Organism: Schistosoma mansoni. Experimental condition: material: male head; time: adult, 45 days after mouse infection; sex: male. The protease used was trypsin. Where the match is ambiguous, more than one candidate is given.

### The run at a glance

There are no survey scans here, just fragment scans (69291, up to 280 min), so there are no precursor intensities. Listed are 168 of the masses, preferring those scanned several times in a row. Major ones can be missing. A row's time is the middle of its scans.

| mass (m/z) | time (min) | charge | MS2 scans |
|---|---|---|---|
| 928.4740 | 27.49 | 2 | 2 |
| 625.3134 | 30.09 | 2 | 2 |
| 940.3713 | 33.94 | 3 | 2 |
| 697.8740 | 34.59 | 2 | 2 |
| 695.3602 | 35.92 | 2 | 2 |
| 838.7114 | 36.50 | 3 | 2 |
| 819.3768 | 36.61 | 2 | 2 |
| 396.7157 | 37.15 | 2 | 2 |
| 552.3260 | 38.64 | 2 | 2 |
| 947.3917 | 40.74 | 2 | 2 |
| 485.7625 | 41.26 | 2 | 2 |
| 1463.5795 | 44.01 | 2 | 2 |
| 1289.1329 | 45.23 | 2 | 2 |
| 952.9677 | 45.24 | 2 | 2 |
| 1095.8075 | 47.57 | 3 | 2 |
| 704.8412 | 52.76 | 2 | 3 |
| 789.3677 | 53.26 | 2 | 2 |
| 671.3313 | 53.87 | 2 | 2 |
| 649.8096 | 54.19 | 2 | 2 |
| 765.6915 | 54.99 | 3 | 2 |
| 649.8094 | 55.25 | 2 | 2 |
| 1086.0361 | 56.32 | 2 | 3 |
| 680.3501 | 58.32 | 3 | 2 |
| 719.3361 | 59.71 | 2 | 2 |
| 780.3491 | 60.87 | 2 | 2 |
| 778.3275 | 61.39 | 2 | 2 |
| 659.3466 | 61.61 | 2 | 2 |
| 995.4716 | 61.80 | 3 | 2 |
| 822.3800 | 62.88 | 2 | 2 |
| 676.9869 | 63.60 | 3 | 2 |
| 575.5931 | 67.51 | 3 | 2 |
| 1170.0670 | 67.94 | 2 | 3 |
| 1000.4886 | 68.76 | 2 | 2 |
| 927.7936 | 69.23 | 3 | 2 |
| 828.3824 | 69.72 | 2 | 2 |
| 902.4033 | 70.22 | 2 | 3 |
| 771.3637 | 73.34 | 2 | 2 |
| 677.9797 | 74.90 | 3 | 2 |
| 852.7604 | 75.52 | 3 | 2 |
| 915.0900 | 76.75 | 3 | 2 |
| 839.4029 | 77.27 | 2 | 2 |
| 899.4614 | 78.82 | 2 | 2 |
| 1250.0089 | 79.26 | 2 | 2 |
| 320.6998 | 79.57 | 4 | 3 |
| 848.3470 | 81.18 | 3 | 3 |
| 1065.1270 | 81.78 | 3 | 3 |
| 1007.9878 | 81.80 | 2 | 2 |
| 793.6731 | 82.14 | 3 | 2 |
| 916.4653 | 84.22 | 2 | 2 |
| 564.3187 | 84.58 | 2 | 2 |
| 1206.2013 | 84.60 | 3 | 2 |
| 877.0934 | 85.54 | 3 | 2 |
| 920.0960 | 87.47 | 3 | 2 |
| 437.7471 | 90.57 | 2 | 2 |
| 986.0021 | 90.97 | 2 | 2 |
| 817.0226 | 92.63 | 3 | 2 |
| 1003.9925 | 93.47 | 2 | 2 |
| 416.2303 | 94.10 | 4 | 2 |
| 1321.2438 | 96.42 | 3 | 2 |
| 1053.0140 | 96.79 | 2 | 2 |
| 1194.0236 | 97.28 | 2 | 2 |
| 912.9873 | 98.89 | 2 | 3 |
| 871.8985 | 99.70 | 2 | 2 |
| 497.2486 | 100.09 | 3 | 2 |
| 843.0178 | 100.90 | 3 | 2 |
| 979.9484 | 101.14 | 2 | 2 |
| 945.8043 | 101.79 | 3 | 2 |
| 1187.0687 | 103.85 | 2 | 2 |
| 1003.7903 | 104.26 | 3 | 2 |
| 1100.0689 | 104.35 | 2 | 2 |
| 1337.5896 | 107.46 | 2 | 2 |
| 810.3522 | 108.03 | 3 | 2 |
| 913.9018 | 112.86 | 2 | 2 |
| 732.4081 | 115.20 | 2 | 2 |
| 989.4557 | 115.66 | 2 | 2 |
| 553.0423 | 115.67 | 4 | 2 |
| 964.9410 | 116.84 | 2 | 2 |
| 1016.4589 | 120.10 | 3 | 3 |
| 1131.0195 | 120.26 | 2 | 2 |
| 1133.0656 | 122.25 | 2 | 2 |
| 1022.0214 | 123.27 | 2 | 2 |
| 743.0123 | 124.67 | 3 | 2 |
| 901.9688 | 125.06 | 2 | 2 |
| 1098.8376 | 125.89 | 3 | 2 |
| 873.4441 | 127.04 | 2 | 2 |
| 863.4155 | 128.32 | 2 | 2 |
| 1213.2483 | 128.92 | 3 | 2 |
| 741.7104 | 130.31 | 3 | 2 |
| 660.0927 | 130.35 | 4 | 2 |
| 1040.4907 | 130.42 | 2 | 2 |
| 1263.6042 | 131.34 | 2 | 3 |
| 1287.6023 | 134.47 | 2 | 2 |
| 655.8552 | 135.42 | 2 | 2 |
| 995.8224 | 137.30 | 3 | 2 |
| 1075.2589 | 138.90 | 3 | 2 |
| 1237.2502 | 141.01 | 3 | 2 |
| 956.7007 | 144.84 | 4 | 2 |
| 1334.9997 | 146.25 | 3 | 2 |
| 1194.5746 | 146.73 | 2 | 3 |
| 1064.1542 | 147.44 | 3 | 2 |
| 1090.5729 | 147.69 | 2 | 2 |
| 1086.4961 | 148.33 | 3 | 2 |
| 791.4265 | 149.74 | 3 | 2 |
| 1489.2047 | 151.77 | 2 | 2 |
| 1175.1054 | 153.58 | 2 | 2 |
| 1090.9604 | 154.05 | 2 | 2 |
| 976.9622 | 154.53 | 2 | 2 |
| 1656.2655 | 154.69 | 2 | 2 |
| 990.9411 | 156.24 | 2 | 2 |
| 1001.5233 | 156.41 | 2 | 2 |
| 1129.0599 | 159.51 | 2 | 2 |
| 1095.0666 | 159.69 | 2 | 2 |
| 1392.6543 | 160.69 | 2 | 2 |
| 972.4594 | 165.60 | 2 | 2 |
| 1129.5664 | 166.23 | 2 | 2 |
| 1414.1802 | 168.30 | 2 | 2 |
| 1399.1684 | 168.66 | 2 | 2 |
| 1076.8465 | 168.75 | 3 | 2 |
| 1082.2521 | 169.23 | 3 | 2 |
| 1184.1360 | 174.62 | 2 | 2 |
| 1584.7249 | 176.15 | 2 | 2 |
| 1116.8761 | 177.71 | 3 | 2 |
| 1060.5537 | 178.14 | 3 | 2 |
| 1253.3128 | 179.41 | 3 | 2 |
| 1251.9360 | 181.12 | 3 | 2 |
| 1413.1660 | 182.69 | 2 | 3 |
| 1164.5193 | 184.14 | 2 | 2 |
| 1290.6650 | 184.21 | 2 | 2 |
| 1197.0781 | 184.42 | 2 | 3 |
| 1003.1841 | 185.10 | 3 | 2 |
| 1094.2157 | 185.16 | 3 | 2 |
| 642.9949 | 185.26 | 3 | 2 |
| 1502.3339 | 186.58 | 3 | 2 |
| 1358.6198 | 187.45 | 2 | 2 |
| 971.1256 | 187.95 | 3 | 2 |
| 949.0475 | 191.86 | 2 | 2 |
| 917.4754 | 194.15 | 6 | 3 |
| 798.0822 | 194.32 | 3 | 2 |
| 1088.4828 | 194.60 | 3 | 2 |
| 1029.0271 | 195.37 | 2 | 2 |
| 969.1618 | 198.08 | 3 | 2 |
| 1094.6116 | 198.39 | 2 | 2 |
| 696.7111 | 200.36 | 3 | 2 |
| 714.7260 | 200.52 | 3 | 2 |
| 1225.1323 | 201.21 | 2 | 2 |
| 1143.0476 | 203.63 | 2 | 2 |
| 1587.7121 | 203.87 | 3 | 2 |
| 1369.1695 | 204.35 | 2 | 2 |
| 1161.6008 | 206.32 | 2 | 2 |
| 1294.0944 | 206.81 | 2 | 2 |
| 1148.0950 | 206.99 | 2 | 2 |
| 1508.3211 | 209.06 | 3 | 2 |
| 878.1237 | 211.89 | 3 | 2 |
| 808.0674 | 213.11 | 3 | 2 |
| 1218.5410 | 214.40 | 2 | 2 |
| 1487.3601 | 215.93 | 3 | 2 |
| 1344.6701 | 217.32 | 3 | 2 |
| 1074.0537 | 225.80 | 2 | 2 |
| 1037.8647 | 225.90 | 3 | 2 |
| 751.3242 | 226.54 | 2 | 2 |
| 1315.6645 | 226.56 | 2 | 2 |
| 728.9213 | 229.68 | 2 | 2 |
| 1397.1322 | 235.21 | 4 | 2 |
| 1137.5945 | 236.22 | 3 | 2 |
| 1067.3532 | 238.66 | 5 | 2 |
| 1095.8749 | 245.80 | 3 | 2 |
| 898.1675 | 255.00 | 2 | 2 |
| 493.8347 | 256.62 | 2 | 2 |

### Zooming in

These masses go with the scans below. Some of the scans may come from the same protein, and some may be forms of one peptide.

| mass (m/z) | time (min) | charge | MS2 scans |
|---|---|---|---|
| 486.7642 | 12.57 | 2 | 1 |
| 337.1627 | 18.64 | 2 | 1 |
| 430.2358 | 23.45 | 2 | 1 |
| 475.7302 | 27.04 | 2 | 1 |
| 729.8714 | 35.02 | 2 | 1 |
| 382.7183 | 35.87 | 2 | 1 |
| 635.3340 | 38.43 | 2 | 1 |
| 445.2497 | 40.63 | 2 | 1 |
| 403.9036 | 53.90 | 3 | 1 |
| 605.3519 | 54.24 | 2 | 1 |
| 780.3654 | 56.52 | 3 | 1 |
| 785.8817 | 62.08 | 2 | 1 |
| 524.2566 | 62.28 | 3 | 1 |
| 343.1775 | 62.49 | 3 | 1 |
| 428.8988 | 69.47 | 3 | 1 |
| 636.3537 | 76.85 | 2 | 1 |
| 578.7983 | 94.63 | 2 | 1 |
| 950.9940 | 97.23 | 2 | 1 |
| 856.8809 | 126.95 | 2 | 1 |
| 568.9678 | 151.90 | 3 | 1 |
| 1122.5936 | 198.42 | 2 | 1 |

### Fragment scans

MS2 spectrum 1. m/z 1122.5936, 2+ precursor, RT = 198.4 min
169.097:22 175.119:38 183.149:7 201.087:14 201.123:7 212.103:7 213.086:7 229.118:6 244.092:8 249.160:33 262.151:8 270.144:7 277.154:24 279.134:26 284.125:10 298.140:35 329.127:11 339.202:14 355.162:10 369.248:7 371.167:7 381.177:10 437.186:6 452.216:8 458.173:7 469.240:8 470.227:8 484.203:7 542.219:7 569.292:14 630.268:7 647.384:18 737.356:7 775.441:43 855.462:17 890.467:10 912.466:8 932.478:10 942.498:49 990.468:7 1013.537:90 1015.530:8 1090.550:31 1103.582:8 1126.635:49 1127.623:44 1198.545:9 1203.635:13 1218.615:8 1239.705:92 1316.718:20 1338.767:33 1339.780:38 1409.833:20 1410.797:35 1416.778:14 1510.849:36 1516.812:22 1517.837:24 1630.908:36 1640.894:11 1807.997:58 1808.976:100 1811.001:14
Assigned peaks:
* 175.12 = y1
* 249.16 = a2
* 277.15 = b2
* 298.14 = PAE internal
* 329.13 = C[Carbamidomethyl]PA internal
* 437.19 = b3
* 458.17 = C[Carbamidomethyl]PAE internal
* 470.23 = PAETA internal
* 542.22 = SYQY internal
* 569.29 = PAETAV internal
* 855.46 = y6
* 942.50 = y7
* 1013.54 = y8
* 1126.64 = y9
* 1239.71 = y10
* 1338.77 = y11
* 1339.78 = y11 isotope
* 1409.83 = y12
* 1510.85 = y13
* 1808.00 = y16
Top hit: IYC[Carbamidomethyl]PAETAVLLASYQYLIR
Posterior probability: 0.99
Not ruled out: none
From: Putative merlin/moesin/ezrin/radixin (G4VND1)

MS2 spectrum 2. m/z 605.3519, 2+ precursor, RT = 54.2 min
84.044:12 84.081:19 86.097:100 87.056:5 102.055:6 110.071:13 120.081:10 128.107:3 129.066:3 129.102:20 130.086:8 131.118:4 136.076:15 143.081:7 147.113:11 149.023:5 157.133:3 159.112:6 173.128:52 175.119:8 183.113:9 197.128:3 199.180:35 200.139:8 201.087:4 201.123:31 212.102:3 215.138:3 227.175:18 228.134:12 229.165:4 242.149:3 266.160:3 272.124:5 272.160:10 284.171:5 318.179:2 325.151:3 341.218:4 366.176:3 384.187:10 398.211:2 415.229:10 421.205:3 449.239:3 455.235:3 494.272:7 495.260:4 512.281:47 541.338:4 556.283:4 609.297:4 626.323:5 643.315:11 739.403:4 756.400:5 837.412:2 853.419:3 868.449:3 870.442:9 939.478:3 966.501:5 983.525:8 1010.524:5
Assigned peaks:
* 84.08 = Imm-K-17
* 86.10 = Imm-L/I
* 87.06 = Imm-N
* 110.07 = Imm-H
* 129.10 = y1-18
* 130.09 = y1-17
* 147.11 = y1
* 199.18 = a2
* 227.18 = b2
* 266.16 = y2-18
* 284.17 = y2
* 341.22 = ILN internal
* 398.21 = y3
* 455.24 = y4
* 556.28 = y5
* 643.32 = y6
* 756.40 = y7
* 853.42 = y8-17
* 870.44 = y8
* 966.50 = y9-17
* 983.53 = y9
Top hit: LILNLSTGNHK
Posterior probability: 0.99
Not ruled out: none
From: Putative merlin/moesin/ezrin/radixin (G4VND1)

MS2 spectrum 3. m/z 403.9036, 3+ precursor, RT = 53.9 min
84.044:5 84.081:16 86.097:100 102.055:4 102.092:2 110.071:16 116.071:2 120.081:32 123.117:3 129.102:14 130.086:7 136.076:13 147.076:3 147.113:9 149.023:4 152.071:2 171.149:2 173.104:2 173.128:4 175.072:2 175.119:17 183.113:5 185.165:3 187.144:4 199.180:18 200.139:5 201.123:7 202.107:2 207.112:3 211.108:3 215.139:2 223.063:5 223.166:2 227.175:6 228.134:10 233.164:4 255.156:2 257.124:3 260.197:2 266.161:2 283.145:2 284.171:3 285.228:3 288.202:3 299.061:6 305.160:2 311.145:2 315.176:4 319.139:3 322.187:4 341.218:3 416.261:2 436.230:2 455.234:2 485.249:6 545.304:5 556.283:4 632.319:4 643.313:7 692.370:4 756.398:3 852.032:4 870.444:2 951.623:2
Same neutral mass as scan 2, in a different charge state and at about the same time. Shared peaks include scan 2's b2, y1, y2, y4, y5, y6, y7 and y8.
Assigned peaks:
* 84.08 = Imm-K-17
* 86.10 = Imm-L/I
* 110.07 = Imm-H
* 129.10 = y1-18
* 130.09 = y1-17
* 147.11 = y1
* 173.13 = LS-28 internal
* 183.11 = LS-18 internal
* 199.18 = a2
* 200.14 = LN-28 internal
* 201.12 = LS internal
* 227.18 = b2
* 228.13 = LN internal
* 266.16 = y2-18
* 284.17 = y2
* 341.22 = ILN internal
* 455.23 = y4
* 556.28 = y5
* 643.31 = y6
* 756.40 = y7
* 870.44 = y8
Top hit: LILNLSTGNHK
Posterior probability: 0.99
Not ruled out: none
From: Putative merlin/moesin/ezrin/radixin (G4VND1)

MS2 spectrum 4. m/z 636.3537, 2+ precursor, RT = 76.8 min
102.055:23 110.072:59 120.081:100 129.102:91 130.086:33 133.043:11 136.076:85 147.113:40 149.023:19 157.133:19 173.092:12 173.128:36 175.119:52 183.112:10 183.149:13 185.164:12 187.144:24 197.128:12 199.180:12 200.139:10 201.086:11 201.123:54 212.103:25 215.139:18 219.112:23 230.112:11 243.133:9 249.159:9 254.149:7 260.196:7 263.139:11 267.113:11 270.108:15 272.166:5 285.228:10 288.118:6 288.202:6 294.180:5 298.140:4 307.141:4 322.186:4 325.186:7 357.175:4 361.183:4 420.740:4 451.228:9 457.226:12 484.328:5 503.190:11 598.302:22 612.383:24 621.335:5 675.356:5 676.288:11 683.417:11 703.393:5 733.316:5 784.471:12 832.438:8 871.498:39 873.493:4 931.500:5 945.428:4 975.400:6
Assigned peaks:
* 102.06 = a1
* 173.09 = a2
* 175.12 = y1
* 201.09 = b2
* 270.11 = b3-18
* 288.12 = b3
* 288.20 = y2
* 612.38 = y5
* 683.42 = y6
* 784.47 = y7
* 871.50 = y8
Top hit: EASISTAPINIR
Posterior probability: 0.99
Not ruled out: none
From: Calponin-homology (CH) domain-containing protein (A0A3Q0KLK5)

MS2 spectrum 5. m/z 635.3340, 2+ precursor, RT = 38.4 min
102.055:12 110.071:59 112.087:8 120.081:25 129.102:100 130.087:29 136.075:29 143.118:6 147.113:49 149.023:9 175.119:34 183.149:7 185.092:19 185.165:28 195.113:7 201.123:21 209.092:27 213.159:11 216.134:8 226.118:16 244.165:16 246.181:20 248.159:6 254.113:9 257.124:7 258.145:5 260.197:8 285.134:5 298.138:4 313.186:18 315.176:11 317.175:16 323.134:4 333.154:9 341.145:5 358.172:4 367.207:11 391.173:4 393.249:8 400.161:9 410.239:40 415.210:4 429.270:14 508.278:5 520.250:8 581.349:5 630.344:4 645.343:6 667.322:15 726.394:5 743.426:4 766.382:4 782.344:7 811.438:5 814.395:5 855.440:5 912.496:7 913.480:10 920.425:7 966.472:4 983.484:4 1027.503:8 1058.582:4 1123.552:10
Assigned peaks:
* 110.07 = Imm-H
* 120.08 = Imm-F
* 129.10 = y1-18
* 130.09 = y1-17
* 147.11 = y1
* 226.12 = b2-17
* 246.18 = y2
* 341.15 = b3-17
* 358.17 = b3
* 400.16 = HFD internal
* 508.28 = y4
* 645.34 = y5
* 912.50 = y8
* 1123.55 = b10
Top hit: NKDGPLHFDVK
Posterior probability: 0.98
Not ruled out: none
From: Putative merlin/moesin/ezrin/radixin (G4VND1)

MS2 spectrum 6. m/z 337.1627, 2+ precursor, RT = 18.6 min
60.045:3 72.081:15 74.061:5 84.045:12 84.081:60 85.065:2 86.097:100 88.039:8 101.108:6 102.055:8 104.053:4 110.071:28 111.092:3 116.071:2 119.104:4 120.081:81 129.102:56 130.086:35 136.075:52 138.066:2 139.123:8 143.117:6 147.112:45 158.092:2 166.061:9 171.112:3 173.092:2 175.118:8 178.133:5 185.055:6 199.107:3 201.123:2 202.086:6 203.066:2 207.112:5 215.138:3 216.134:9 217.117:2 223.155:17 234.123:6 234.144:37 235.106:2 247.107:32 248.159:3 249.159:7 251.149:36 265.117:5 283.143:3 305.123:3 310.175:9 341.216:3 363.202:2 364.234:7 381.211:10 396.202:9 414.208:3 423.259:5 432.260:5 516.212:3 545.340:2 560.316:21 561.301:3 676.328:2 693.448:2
Assigned peaks: none made
Top hit: no confident match

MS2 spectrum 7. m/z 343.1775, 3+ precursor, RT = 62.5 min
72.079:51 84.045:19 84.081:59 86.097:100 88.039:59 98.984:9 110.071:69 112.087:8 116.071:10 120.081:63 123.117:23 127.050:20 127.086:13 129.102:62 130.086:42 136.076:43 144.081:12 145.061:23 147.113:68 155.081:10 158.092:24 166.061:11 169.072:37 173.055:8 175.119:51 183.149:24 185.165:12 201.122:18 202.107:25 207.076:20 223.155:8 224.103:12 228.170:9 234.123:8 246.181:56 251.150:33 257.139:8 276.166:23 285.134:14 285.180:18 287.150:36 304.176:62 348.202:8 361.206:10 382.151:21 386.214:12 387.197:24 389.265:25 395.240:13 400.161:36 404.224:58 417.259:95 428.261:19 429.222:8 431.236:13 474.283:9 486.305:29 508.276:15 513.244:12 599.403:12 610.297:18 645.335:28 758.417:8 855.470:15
Against scan 5, this peptide measures about 242.14 Da lighter. Shared peaks include that scan's y1, y2, y4 and y5.
Assigned peaks:
* 72.08 = Imm-V
* 84.08 = Imm-K-17
* 86.10 = Imm-L/I
* 88.04 = a1
* 110.07 = Imm-H
* 120.08 = Imm-F
* 129.10 = y1-18
* 130.09 = y1-17
* 145.06 = a2
* 147.11 = y1
* 173.06 = b2
* 228.17 = y2-18
* 246.18 = y2
* 348.20 = PLH internal
* 361.21 = y3
* 400.16 = HFD internal
* 508.28 = y4
* 513.24 = LHFD internal
* 610.30 = PLHFD internal
* 645.34 = y5
* 758.42 = y6
* 855.47 = y7
Top hit: DGPLHFDVK
Posterior probability: 0.99
Not ruled out: none
From: Putative merlin/moesin/ezrin/radixin (G4VND1)

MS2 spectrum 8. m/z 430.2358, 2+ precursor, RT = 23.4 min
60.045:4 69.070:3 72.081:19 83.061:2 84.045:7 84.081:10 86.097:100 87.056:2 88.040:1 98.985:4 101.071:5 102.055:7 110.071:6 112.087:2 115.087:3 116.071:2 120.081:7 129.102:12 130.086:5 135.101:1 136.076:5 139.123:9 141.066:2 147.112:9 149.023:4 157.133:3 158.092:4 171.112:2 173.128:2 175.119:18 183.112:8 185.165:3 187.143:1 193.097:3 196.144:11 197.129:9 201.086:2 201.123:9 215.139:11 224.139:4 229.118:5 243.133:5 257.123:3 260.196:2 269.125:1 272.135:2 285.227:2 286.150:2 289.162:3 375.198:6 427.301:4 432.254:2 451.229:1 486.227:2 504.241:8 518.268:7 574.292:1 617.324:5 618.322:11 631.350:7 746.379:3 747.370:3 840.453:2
Assigned peaks:
* 60.05 = Imm-S
* 84.05 = Imm-Q-17
* 86.10 = Imm-L/I
* 88.04 = Imm-D
* 101.07 = Imm-Q
* 112.09 = Imm-R-17
* 158.09 = y1-17
* 175.12 = y1
* 201.12 = a2
* 229.12 = b2
* 286.15 = y2-17
* 518.27 = y4
* 631.35 = y5
* 746.38 = y6
Top hit: IDLSQQR
Posterior probability: 0.95
Not ruled out: none
From: Putative gtp-binding protein rit (G4VFF2)

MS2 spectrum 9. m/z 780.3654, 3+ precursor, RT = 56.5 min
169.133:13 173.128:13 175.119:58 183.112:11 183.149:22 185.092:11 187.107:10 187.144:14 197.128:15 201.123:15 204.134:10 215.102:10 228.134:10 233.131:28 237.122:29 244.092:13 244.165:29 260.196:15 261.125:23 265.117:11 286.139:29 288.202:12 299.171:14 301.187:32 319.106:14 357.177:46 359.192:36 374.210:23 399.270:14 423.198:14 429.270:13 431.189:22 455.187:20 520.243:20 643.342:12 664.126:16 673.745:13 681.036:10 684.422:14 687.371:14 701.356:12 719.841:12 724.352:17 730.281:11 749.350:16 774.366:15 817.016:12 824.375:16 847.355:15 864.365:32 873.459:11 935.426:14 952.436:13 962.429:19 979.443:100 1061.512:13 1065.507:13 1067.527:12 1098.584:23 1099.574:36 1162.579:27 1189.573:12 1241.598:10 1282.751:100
Assigned peaks:
* 359.19 = y3
* 749.35 = b13-17^2
* 774.37 = precursor-17^3
* 824.38 = y7
* 864.37 = b7
* 935.43 = y8-17
* 952.44 = y8
* 1065.51 = y9
* 1162.58 = y10
Top hit: GYYHQTNPSQPIQSTNYPDK selected as M+1
Posterior probability: 0.80
Not ruled out: none
From: Calponin-homology (CH) domain-containing protein (A0A3Q0KLK5), if the peptide is right

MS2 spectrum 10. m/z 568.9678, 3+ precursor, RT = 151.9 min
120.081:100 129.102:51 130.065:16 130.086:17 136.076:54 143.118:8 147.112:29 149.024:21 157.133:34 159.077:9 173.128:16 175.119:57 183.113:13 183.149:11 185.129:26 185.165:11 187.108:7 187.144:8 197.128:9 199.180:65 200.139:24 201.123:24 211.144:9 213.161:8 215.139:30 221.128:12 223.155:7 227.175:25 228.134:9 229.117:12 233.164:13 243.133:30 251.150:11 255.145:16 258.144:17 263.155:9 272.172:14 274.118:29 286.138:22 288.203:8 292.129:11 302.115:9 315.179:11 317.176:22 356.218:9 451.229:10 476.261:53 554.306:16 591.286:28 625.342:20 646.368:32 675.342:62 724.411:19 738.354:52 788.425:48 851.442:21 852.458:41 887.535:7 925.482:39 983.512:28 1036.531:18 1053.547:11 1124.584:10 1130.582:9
Assigned peaks:
* 120.08 = Imm-F
* 157.13 = a2
* 175.12 = y1
* 185.13 = b2
* 274.12 = SGF-18 internal
* 292.13 = SGF internal
* 451.23 = AHLE internal
* 554.31 = y4
* 625.34 = y5
* 724.41 = y6
* 983.51 = y8
* 1130.58 = y9
Top hit: ALVSGFFMQVAHLER
Posterior probability: 0.99
Not ruled out: none
From: RNA helicase (G4VJG1)

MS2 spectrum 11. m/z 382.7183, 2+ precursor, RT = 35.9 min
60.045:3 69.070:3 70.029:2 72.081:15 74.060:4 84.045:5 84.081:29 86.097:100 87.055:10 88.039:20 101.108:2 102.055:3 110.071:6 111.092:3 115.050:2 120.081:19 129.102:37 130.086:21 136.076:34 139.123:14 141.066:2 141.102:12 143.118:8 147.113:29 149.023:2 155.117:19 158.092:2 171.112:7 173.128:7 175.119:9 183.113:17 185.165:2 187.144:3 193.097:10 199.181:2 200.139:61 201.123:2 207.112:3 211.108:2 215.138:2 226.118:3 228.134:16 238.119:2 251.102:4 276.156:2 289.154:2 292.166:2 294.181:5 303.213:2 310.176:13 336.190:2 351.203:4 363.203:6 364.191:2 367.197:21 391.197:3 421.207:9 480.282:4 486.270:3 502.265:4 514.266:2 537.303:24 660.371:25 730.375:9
Assigned peaks:
* 84.08 = Imm-K-17
* 86.10 = Imm-L/I
* 87.06 = a1
* 101.11 = Imm-K
* 129.10 = y1-18
* 130.09 = y1-17
* 136.08 = Imm-Y
* 143.12 = IG-28 internal
* 147.11 = y1
* 171.11 = IG internal
* 200.14 = a2
* 211.11 = b2-17
* 228.13 = b2
* 292.17 = y2-18
* 310.18 = y2
* 367.20 = y3
* 391.20 = GLGY internal
* 480.28 = y4
* 537.30 = y5
Top hit: NIGLGYK
Posterior probability: 0.99
Not ruled out: none
From: Small ribosomal subunit protein uS17 (G4VDH7)

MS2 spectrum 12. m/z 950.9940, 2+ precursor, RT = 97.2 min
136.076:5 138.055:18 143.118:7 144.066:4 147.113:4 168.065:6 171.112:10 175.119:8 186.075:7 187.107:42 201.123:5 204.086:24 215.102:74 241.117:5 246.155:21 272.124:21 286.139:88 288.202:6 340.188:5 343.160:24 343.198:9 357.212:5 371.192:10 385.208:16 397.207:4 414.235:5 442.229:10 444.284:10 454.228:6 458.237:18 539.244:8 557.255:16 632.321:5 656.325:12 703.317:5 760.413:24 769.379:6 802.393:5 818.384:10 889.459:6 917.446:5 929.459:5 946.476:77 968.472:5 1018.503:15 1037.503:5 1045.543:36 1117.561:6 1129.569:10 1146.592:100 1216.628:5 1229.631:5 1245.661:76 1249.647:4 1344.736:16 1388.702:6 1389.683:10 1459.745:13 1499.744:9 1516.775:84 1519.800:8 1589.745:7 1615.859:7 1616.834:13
Assigned peaks:
* 143.12 = VA-28 internal
* 147.11 = y1
* 171.11 = VA internal
* 187.11 = a2
* 201.12 = VT internal
* 215.10 = b2
* 272.12 = VGD internal
* 286.14 = b3
* 343.16 = AVGD internal
* 357.21 = a4
* 371.19 = VGDV internal
* 385.21 = b4
* 414.24 = a5
* 442.23 = b5
* 444.28 = y4
* 539.24 = b6-18
* 557.26 = b6
* 656.33 = b7
* 760.41 = y6
* 889.46 = y7
* 946.48 = y8
* 1045.54 = y9
* 1129.57 = y10-17
* 1146.59 = y10
* 1245.66 = y11
* 1344.74 = y12
* 1459.75 = y13
* 1499.74 = y14-17
* 1516.78 = y14
* 1615.86 = y15
Top hit: DVAVGDVVTVGEC[Carbamidomethyl]RPLSK
Posterior probability: 0.99
Not ruled out: none
From: Small ribosomal subunit protein uS17 (G4VDH7)

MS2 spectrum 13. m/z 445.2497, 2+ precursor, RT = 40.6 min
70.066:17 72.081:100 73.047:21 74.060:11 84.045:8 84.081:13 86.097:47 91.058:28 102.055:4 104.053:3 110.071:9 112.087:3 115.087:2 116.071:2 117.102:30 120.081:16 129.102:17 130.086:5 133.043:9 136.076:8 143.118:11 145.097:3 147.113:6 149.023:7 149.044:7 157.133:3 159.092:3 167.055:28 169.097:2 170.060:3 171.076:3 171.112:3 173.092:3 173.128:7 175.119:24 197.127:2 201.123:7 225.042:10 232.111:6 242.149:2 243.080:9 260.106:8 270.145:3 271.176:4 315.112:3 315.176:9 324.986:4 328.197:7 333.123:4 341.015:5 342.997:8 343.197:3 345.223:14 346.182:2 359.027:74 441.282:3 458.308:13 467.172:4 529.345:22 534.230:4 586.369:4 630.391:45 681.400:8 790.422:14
Assigned peaks:
* 72.08 = Imm-V
* 74.06 = Imm-T
* 86.10 = Imm-L/I
* 112.09 = Imm-R-17
* 133.04 = Imm-C(cam)
* 143.12 = LG-28 internal
* 145.10 = TA-28 internal
* 171.11 = LG internal
* 173.09 = TA internal
* 175.12 = y1
* 232.11 = a2
* 242.15 = ALG internal
* 260.11 = b2
* 271.18 = y2-17
* 315.11 = C[Carbamidomethyl]TA-18 internal
* 328.20 = y3-17
* 333.12 = C[Carbamidomethyl]TA internal
* 343.20 = TALG internal
* 345.22 = y3
* 441.28 = y4-17
* 458.31 = y4
* 529.35 = y5
* 630.39 = y6
* 790.42 = y7
Top hit: VC[Carbamidomethyl]TALGIR
Posterior probability: 0.99
Not ruled out: none
From: Putative merlin/moesin/ezrin/radixin (G4VND1)

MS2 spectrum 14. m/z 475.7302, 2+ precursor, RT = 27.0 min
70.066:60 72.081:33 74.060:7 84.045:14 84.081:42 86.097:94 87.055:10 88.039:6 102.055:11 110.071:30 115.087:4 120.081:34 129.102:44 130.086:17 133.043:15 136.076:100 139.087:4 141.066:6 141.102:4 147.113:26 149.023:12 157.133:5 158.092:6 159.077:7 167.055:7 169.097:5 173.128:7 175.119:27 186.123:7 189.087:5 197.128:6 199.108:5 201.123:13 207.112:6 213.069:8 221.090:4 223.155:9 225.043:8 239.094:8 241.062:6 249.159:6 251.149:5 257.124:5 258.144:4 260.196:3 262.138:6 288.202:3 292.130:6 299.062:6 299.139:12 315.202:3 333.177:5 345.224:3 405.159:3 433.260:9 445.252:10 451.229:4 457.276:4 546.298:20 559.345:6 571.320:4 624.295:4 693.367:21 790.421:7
Assigned peaks:
* 70.07 = Imm-P
* 72.08 = Imm-V
* 74.06 = Imm-T
* 87.06 = Imm-N
* 120.08 = Imm-F
* 133.04 = a1
* 158.09 = y1-17
* 175.12 = y1
* 405.16 = b3
* 445.25 = y4
* 546.30 = y5
* 693.37 = y6
* 790.42 = y7
Top hit: C[Carbamidomethyl]PFTGNVR
Posterior probability: 0.99
Not ruled out: none
From: Small ribosomal subunit protein uS17 (G4VDH7)

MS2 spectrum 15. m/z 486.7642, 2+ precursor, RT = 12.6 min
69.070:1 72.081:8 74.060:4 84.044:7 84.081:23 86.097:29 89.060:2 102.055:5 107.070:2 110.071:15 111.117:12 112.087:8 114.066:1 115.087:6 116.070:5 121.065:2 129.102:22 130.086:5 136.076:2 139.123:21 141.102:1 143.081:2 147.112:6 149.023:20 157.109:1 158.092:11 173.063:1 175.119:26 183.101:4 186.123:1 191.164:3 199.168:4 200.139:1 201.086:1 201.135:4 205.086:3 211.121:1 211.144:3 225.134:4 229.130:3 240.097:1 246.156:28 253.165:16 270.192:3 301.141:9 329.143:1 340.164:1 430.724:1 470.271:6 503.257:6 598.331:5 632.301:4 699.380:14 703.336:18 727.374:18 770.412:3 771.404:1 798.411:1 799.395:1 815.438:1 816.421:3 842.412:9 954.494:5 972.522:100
Assigned peaks:
* 84.04 = Imm-E-18
* 86.10 = Imm-L/I
* 102.06 = Imm-E
* 112.09 = Imm-R-17
* 157.11 = y1-18
* 158.09 = y1-17
* 175.12 = y1
* 229.13 = y2-17
* 246.16 = y2
* 253.17 = b2-17
* 270.19 = b2
* 329.14 = AEQ internal
* 470.27 = b4
* 503.26 = y4
* 598.33 = b5
* 632.30 = y5
* 699.38 = a6
* 703.34 = y6
* 727.37 = b6
* 770.41 = a7
* 798.41 = b7
* 842.41 = y7-17
* 972.52 = precursor
Top hit: LRAEQEAR
Posterior probability: 0.99
Not ruled out: none
From: Putative merlin/moesin/ezrin/radixin (G4VND1)

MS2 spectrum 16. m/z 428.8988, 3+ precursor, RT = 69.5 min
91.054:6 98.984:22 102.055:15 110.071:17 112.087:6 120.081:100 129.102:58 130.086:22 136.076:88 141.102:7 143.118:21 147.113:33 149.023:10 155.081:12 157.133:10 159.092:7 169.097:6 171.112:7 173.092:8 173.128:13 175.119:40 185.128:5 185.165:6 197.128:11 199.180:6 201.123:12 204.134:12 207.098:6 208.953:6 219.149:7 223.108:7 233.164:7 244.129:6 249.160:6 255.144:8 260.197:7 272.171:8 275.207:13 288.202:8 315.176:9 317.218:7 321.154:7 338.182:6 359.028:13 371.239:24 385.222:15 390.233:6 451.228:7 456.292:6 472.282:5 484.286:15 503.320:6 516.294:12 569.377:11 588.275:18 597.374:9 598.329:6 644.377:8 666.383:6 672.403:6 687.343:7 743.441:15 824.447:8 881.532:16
Assigned peaks:
* 102.06 = a1
* 120.08 = Imm-F
* 129.10 = y1-18
* 130.09 = y1-17
* 136.08 = Imm-Y
* 147.11 = y1
* 173.09 = a2
* 275.21 = y2
* 390.23 = y3
* 503.32 = y4
* 666.38 = y5
* 824.45 = y7
Top hit: EAIFGTYIDKK
Posterior probability: 0.99
Not ruled out: none
From: Small ribosomal subunit protein uS17 (G4VDH7)

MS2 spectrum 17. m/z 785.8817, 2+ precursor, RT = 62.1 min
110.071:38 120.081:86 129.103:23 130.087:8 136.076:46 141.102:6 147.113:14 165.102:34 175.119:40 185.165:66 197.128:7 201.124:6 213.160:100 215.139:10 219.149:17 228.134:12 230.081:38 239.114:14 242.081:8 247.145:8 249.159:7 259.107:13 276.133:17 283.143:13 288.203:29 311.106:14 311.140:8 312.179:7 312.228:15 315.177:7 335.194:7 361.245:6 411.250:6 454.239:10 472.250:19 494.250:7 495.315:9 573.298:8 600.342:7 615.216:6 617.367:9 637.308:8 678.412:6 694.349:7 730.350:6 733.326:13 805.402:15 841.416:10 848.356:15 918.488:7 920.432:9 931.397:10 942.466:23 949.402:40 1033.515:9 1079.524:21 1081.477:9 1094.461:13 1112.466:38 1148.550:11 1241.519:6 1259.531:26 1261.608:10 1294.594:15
Assigned peaks:
* 110.07 = Imm-H
* 120.08 = Imm-F
* 129.10 = y1-18
* 130.09 = y1-17
* 136.08 = Imm-Y
* 147.11 = y1
* 185.17 = a2
* 213.16 = b2
* 219.15 = VF-28 internal
* 239.11 = TH internal
* 247.15 = VF internal
* 283.14 = FY-28 internal
* 311.14 = FY internal
* 312.23 = b3
* 335.19 = y3
* 454.24 = y4-18
* 472.25 = y4
* 573.30 = y5
* 733.33 = y6
* 848.36 = y7
* 931.40 = y8-18
* 949.40 = y8
* 1094.46 = y9-18
* 1112.47 = y9
* 1241.52 = y10-18
* 1259.53 = y10
Top hit: VLVFYTDC[Carbamidomethyl]THTSK
Posterior probability: 0.99
Not ruled out: none
From: Putative merlin/moesin/ezrin/radixin (G4VND1)

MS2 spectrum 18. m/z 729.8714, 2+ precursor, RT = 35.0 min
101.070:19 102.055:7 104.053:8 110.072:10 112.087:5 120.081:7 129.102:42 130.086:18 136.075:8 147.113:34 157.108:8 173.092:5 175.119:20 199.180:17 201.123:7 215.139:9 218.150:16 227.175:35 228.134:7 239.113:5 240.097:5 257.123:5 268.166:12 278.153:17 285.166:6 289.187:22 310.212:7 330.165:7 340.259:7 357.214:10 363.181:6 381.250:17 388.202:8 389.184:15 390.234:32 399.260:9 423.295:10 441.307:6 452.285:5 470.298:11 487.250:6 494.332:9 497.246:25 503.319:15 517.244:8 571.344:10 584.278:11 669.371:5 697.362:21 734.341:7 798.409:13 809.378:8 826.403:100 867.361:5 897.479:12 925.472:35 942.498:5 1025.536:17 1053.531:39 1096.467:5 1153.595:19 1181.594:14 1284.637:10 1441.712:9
Assigned peaks:
* 101.07 = Imm-Q
* 102.06 = Imm-E
* 104.05 = Imm-M
* 112.09 = Imm-R-17
* 129.10 = y1-18
* 130.09 = y1-17
* 147.11 = y1
* 201.12 = SI internal
* 228.13 = VQ internal
* 257.12 = QQ internal
* 278.15 = y2
* 285.17 = b2
* 330.17 = SIE internal
* 388.20 = y3-18
* 389.18 = y3-17
* 497.25 = b4
* 517.24 = y4-17
* 584.28 = b5
* 669.37 = a6
* 697.36 = b6
* 798.41 = a7
* 809.38 = b7-17
* 826.40 = b7
* 897.48 = a8
* 925.47 = b8
* 1025.54 = a9
* 1053.53 = b9
* 1153.60 = a10
* 1181.59 = b10
Top hit: RQPDSIEVQQMK
Posterior probability: 0.99
Not ruled out: none
From: Putative merlin/moesin/ezrin/radixin (G4VND1)

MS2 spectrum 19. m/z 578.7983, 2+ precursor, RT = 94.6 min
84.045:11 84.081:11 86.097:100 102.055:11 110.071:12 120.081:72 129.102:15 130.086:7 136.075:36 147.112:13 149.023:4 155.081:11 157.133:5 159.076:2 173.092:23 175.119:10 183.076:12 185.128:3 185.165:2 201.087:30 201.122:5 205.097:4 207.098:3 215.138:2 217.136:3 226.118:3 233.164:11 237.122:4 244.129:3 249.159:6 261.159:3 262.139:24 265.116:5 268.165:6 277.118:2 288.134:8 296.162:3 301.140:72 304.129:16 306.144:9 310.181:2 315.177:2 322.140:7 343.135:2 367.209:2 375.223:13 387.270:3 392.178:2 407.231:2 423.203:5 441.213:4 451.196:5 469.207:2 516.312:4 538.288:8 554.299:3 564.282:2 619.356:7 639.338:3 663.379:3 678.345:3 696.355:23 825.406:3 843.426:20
Compared with scan 16, this peptide measures about 128.09 Da lighter. Recurring here: that scan's y1. Shifted by that mass: that scan's y3 to 262.14 (y2 here), y4 to 375.22 (y3 here), y5 to 538.29 (y4 here), y7 to 696.36 (y6 here).
Assigned peaks:
* 84.05 = Imm-E-18
* 84.08 = Imm-K-17
* 86.10 = Imm-L/I
* 102.06 = a1
* 120.08 = Imm-F
* 129.10 = y1-18
* 130.09 = y1-17
* 136.08 = Imm-Y
* 147.11 = y1
* 157.13 = AI-28 internal
* 159.08 = GT internal
* 173.09 = a2
* 183.08 = b2-18
* 185.13 = AI internal
* 201.09 = b2
* 205.10 = FG internal
* 233.16 = IF-28 internal
* 237.12 = TY-28 internal
* 244.13 = y2-18
* 261.16 = IF internal
* 262.14 = y2
* 265.12 = TY internal
* 288.13 = FGT-18 internal
* 296.16 = b3-18
* 304.13 = GTY-18 internal
* 306.14 = FGT internal
* 322.14 = GTY internal
* 375.22 = y3
* 392.18 = YID internal
* 469.21 = FGTY internal
* 538.29 = y4
* 639.34 = y5
* 678.35 = y6-18
* 696.36 = y6
* 825.41 = y7-18
* 843.43 = y7
Top hit: EAIFGTYIDK
Posterior probability: 0.99
Not ruled out: none
From: Small ribosomal subunit protein uS17 (G4VDH7)

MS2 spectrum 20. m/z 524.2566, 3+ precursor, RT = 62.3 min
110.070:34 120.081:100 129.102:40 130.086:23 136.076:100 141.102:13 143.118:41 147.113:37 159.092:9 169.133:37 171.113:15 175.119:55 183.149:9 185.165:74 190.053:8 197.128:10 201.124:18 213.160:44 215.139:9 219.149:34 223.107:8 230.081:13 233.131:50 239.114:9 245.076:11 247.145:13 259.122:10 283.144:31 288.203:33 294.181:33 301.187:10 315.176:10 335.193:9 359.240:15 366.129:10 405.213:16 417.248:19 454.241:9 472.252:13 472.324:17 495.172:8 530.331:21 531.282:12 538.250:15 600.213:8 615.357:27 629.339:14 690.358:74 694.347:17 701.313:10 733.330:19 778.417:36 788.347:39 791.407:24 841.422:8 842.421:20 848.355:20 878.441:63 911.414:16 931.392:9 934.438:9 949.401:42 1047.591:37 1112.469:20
The same neutral mass as scan 17, in a different charge state and at about the same time. The peaks in common include scan 17's b2, y1, y3, y4, y6, y7, y8 and y9.
Assigned peaks:
* 110.07 = Imm-H
* 120.08 = Imm-F
* 129.10 = y1-18
* 130.09 = y1-17
* 136.08 = Imm-Y
* 147.11 = y1
* 185.17 = a2
* 213.16 = b2
* 335.19 = y3
* 454.24 = y4-18
* 472.25 = y4
* 733.33 = y6
* 848.36 = y7
* 931.39 = y8-18
* 949.40 = y8
* 1112.47 = y9
Top hit: VLVFYTDC[Carbamidomethyl]THTSK
Posterior probability: 0.99
Not ruled out: none
From: Putative merlin/moesin/ezrin/radixin (G4VND1)
Another precursor seems to contribute: GLSTC[Carbamidomethyl]LIER, charge 2, m/z 524.78; its peaks: b2 171.11, y1 175.12, y3 417.25, y4 530.33, y5 690.36, y6 791.41, y7 878.44

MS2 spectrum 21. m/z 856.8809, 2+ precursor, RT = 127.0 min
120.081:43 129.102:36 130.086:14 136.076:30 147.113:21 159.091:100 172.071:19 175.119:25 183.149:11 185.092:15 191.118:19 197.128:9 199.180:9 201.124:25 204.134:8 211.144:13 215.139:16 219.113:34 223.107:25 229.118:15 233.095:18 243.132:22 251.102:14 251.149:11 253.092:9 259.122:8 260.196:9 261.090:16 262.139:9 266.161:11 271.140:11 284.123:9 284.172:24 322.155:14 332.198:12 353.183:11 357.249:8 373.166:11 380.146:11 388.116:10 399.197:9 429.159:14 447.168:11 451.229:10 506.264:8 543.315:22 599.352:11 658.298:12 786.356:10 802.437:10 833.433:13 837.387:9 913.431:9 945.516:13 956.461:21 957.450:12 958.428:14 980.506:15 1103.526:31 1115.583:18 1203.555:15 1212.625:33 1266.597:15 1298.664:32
Assigned peaks:
* 120.08 = Imm-F
* 129.10 = y1-18
* 130.09 = y1-17
* 136.08 = Imm-Y
* 147.11 = y1
* 159.09 = Imm-W
* 233.10 = a2
* 261.09 = b2
* 266.16 = y2-18
* 284.17 = y2
* 399.20 = y3
* 429.16 = b3-18
* 447.17 = b3
* 658.30 = y5
* 786.36 = y6
* 956.46 = y8
* 1103.53 = y9
* 1266.60 = y10
Top hit: EMWYFGLQC[Carbamidomethyl]VDHK
Posterior probability: 0.99
Not ruled out: none
From: Putative merlin/moesin/ezrin/radixin (G4VND1)

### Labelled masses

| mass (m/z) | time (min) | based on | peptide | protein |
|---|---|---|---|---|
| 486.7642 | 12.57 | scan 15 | LRAEQEAR | Putative merlin/moesin/ezrin/radixin (G4VND1) |
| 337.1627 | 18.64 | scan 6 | unknown | - |
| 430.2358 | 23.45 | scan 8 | IDLSQQR | Putative gtp-binding protein rit (G4VFF2) |
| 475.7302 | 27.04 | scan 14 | C[Carbamidomethyl]PFTGNVR | Small ribosomal subunit protein uS17 (G4VDH7) |
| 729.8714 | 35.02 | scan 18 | RQPDSIEVQQMK | Putative merlin/moesin/ezrin/radixin (G4VND1) |
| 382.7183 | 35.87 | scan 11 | NIGLGYK | Small ribosomal subunit protein uS17 (G4VDH7) |
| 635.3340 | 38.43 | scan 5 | NKDGPLHFDVK | Putative merlin/moesin/ezrin/radixin (G4VND1) |
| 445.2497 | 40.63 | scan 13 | VC[Carbamidomethyl]TALGIR | Putative merlin/moesin/ezrin/radixin (G4VND1) |
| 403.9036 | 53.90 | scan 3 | LILNLSTGNHK | Putative merlin/moesin/ezrin/radixin (G4VND1) |
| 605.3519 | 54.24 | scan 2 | LILNLSTGNHK | Putative merlin/moesin/ezrin/radixin (G4VND1) |
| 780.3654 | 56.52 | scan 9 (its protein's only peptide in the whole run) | GYYHQTNPSQPIQSTNYPDK selected as M+1 (uncertain) | Calponin-homology (CH) domain-containing protein (A0A3Q0KLK5), if the peptide is right (rests on one peptide) |
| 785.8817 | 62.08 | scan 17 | VLVFYTDC[Carbamidomethyl]THTSK | Putative merlin/moesin/ezrin/radixin (G4VND1) |
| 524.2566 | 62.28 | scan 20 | VLVFYTDC[Carbamidomethyl]THTSK | Putative merlin/moesin/ezrin/radixin (G4VND1) |
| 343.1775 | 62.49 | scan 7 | DGPLHFDVK | Putative merlin/moesin/ezrin/radixin (G4VND1) |
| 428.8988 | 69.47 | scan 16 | EAIFGTYIDKK | Small ribosomal subunit protein uS17 (G4VDH7) |
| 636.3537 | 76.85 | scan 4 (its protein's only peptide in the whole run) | EASISTAPINIR | Calponin-homology (CH) domain-containing protein (A0A3Q0KLK5) (rests on one peptide) |
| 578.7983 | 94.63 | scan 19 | EAIFGTYIDK | Small ribosomal subunit protein uS17 (G4VDH7) |
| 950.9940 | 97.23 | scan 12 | DVAVGDVVTVGEC[Carbamidomethyl]RPLSK | Small ribosomal subunit protein uS17 (G4VDH7) |
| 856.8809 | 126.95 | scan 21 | EMWYFGLQC[Carbamidomethyl]VDHK | Putative merlin/moesin/ezrin/radixin (G4VND1) |
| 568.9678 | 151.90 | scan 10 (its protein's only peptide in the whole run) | ALVSGFFMQVAHLER | RNA helicase (G4VJG1) (rests on one peptide) |
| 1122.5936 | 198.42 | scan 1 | IYC[Carbamidomethyl]PAETAVLLASYQYLIR | Putative merlin/moesin/ezrin/radixin (G4VND1) |

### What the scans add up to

- Scans 1, 2, 3, 5, 7, 13, 15, 17, 18, 20 and 21: 9 peptides of Putative merlin/moesin/ezrin/radixin (G4VND1). These scans cover residues 33-53, 71-81, 115-133, 265-288, 294-305 and 322-329 of its 543 residues.
- Scans 11, 12, 14, 16 and 19: 5 peptides of Small ribosomal subunit protein uS17 (G4VDH7). These scans cover residues 25-31, 35-53 and 105-122 of its 146 residues.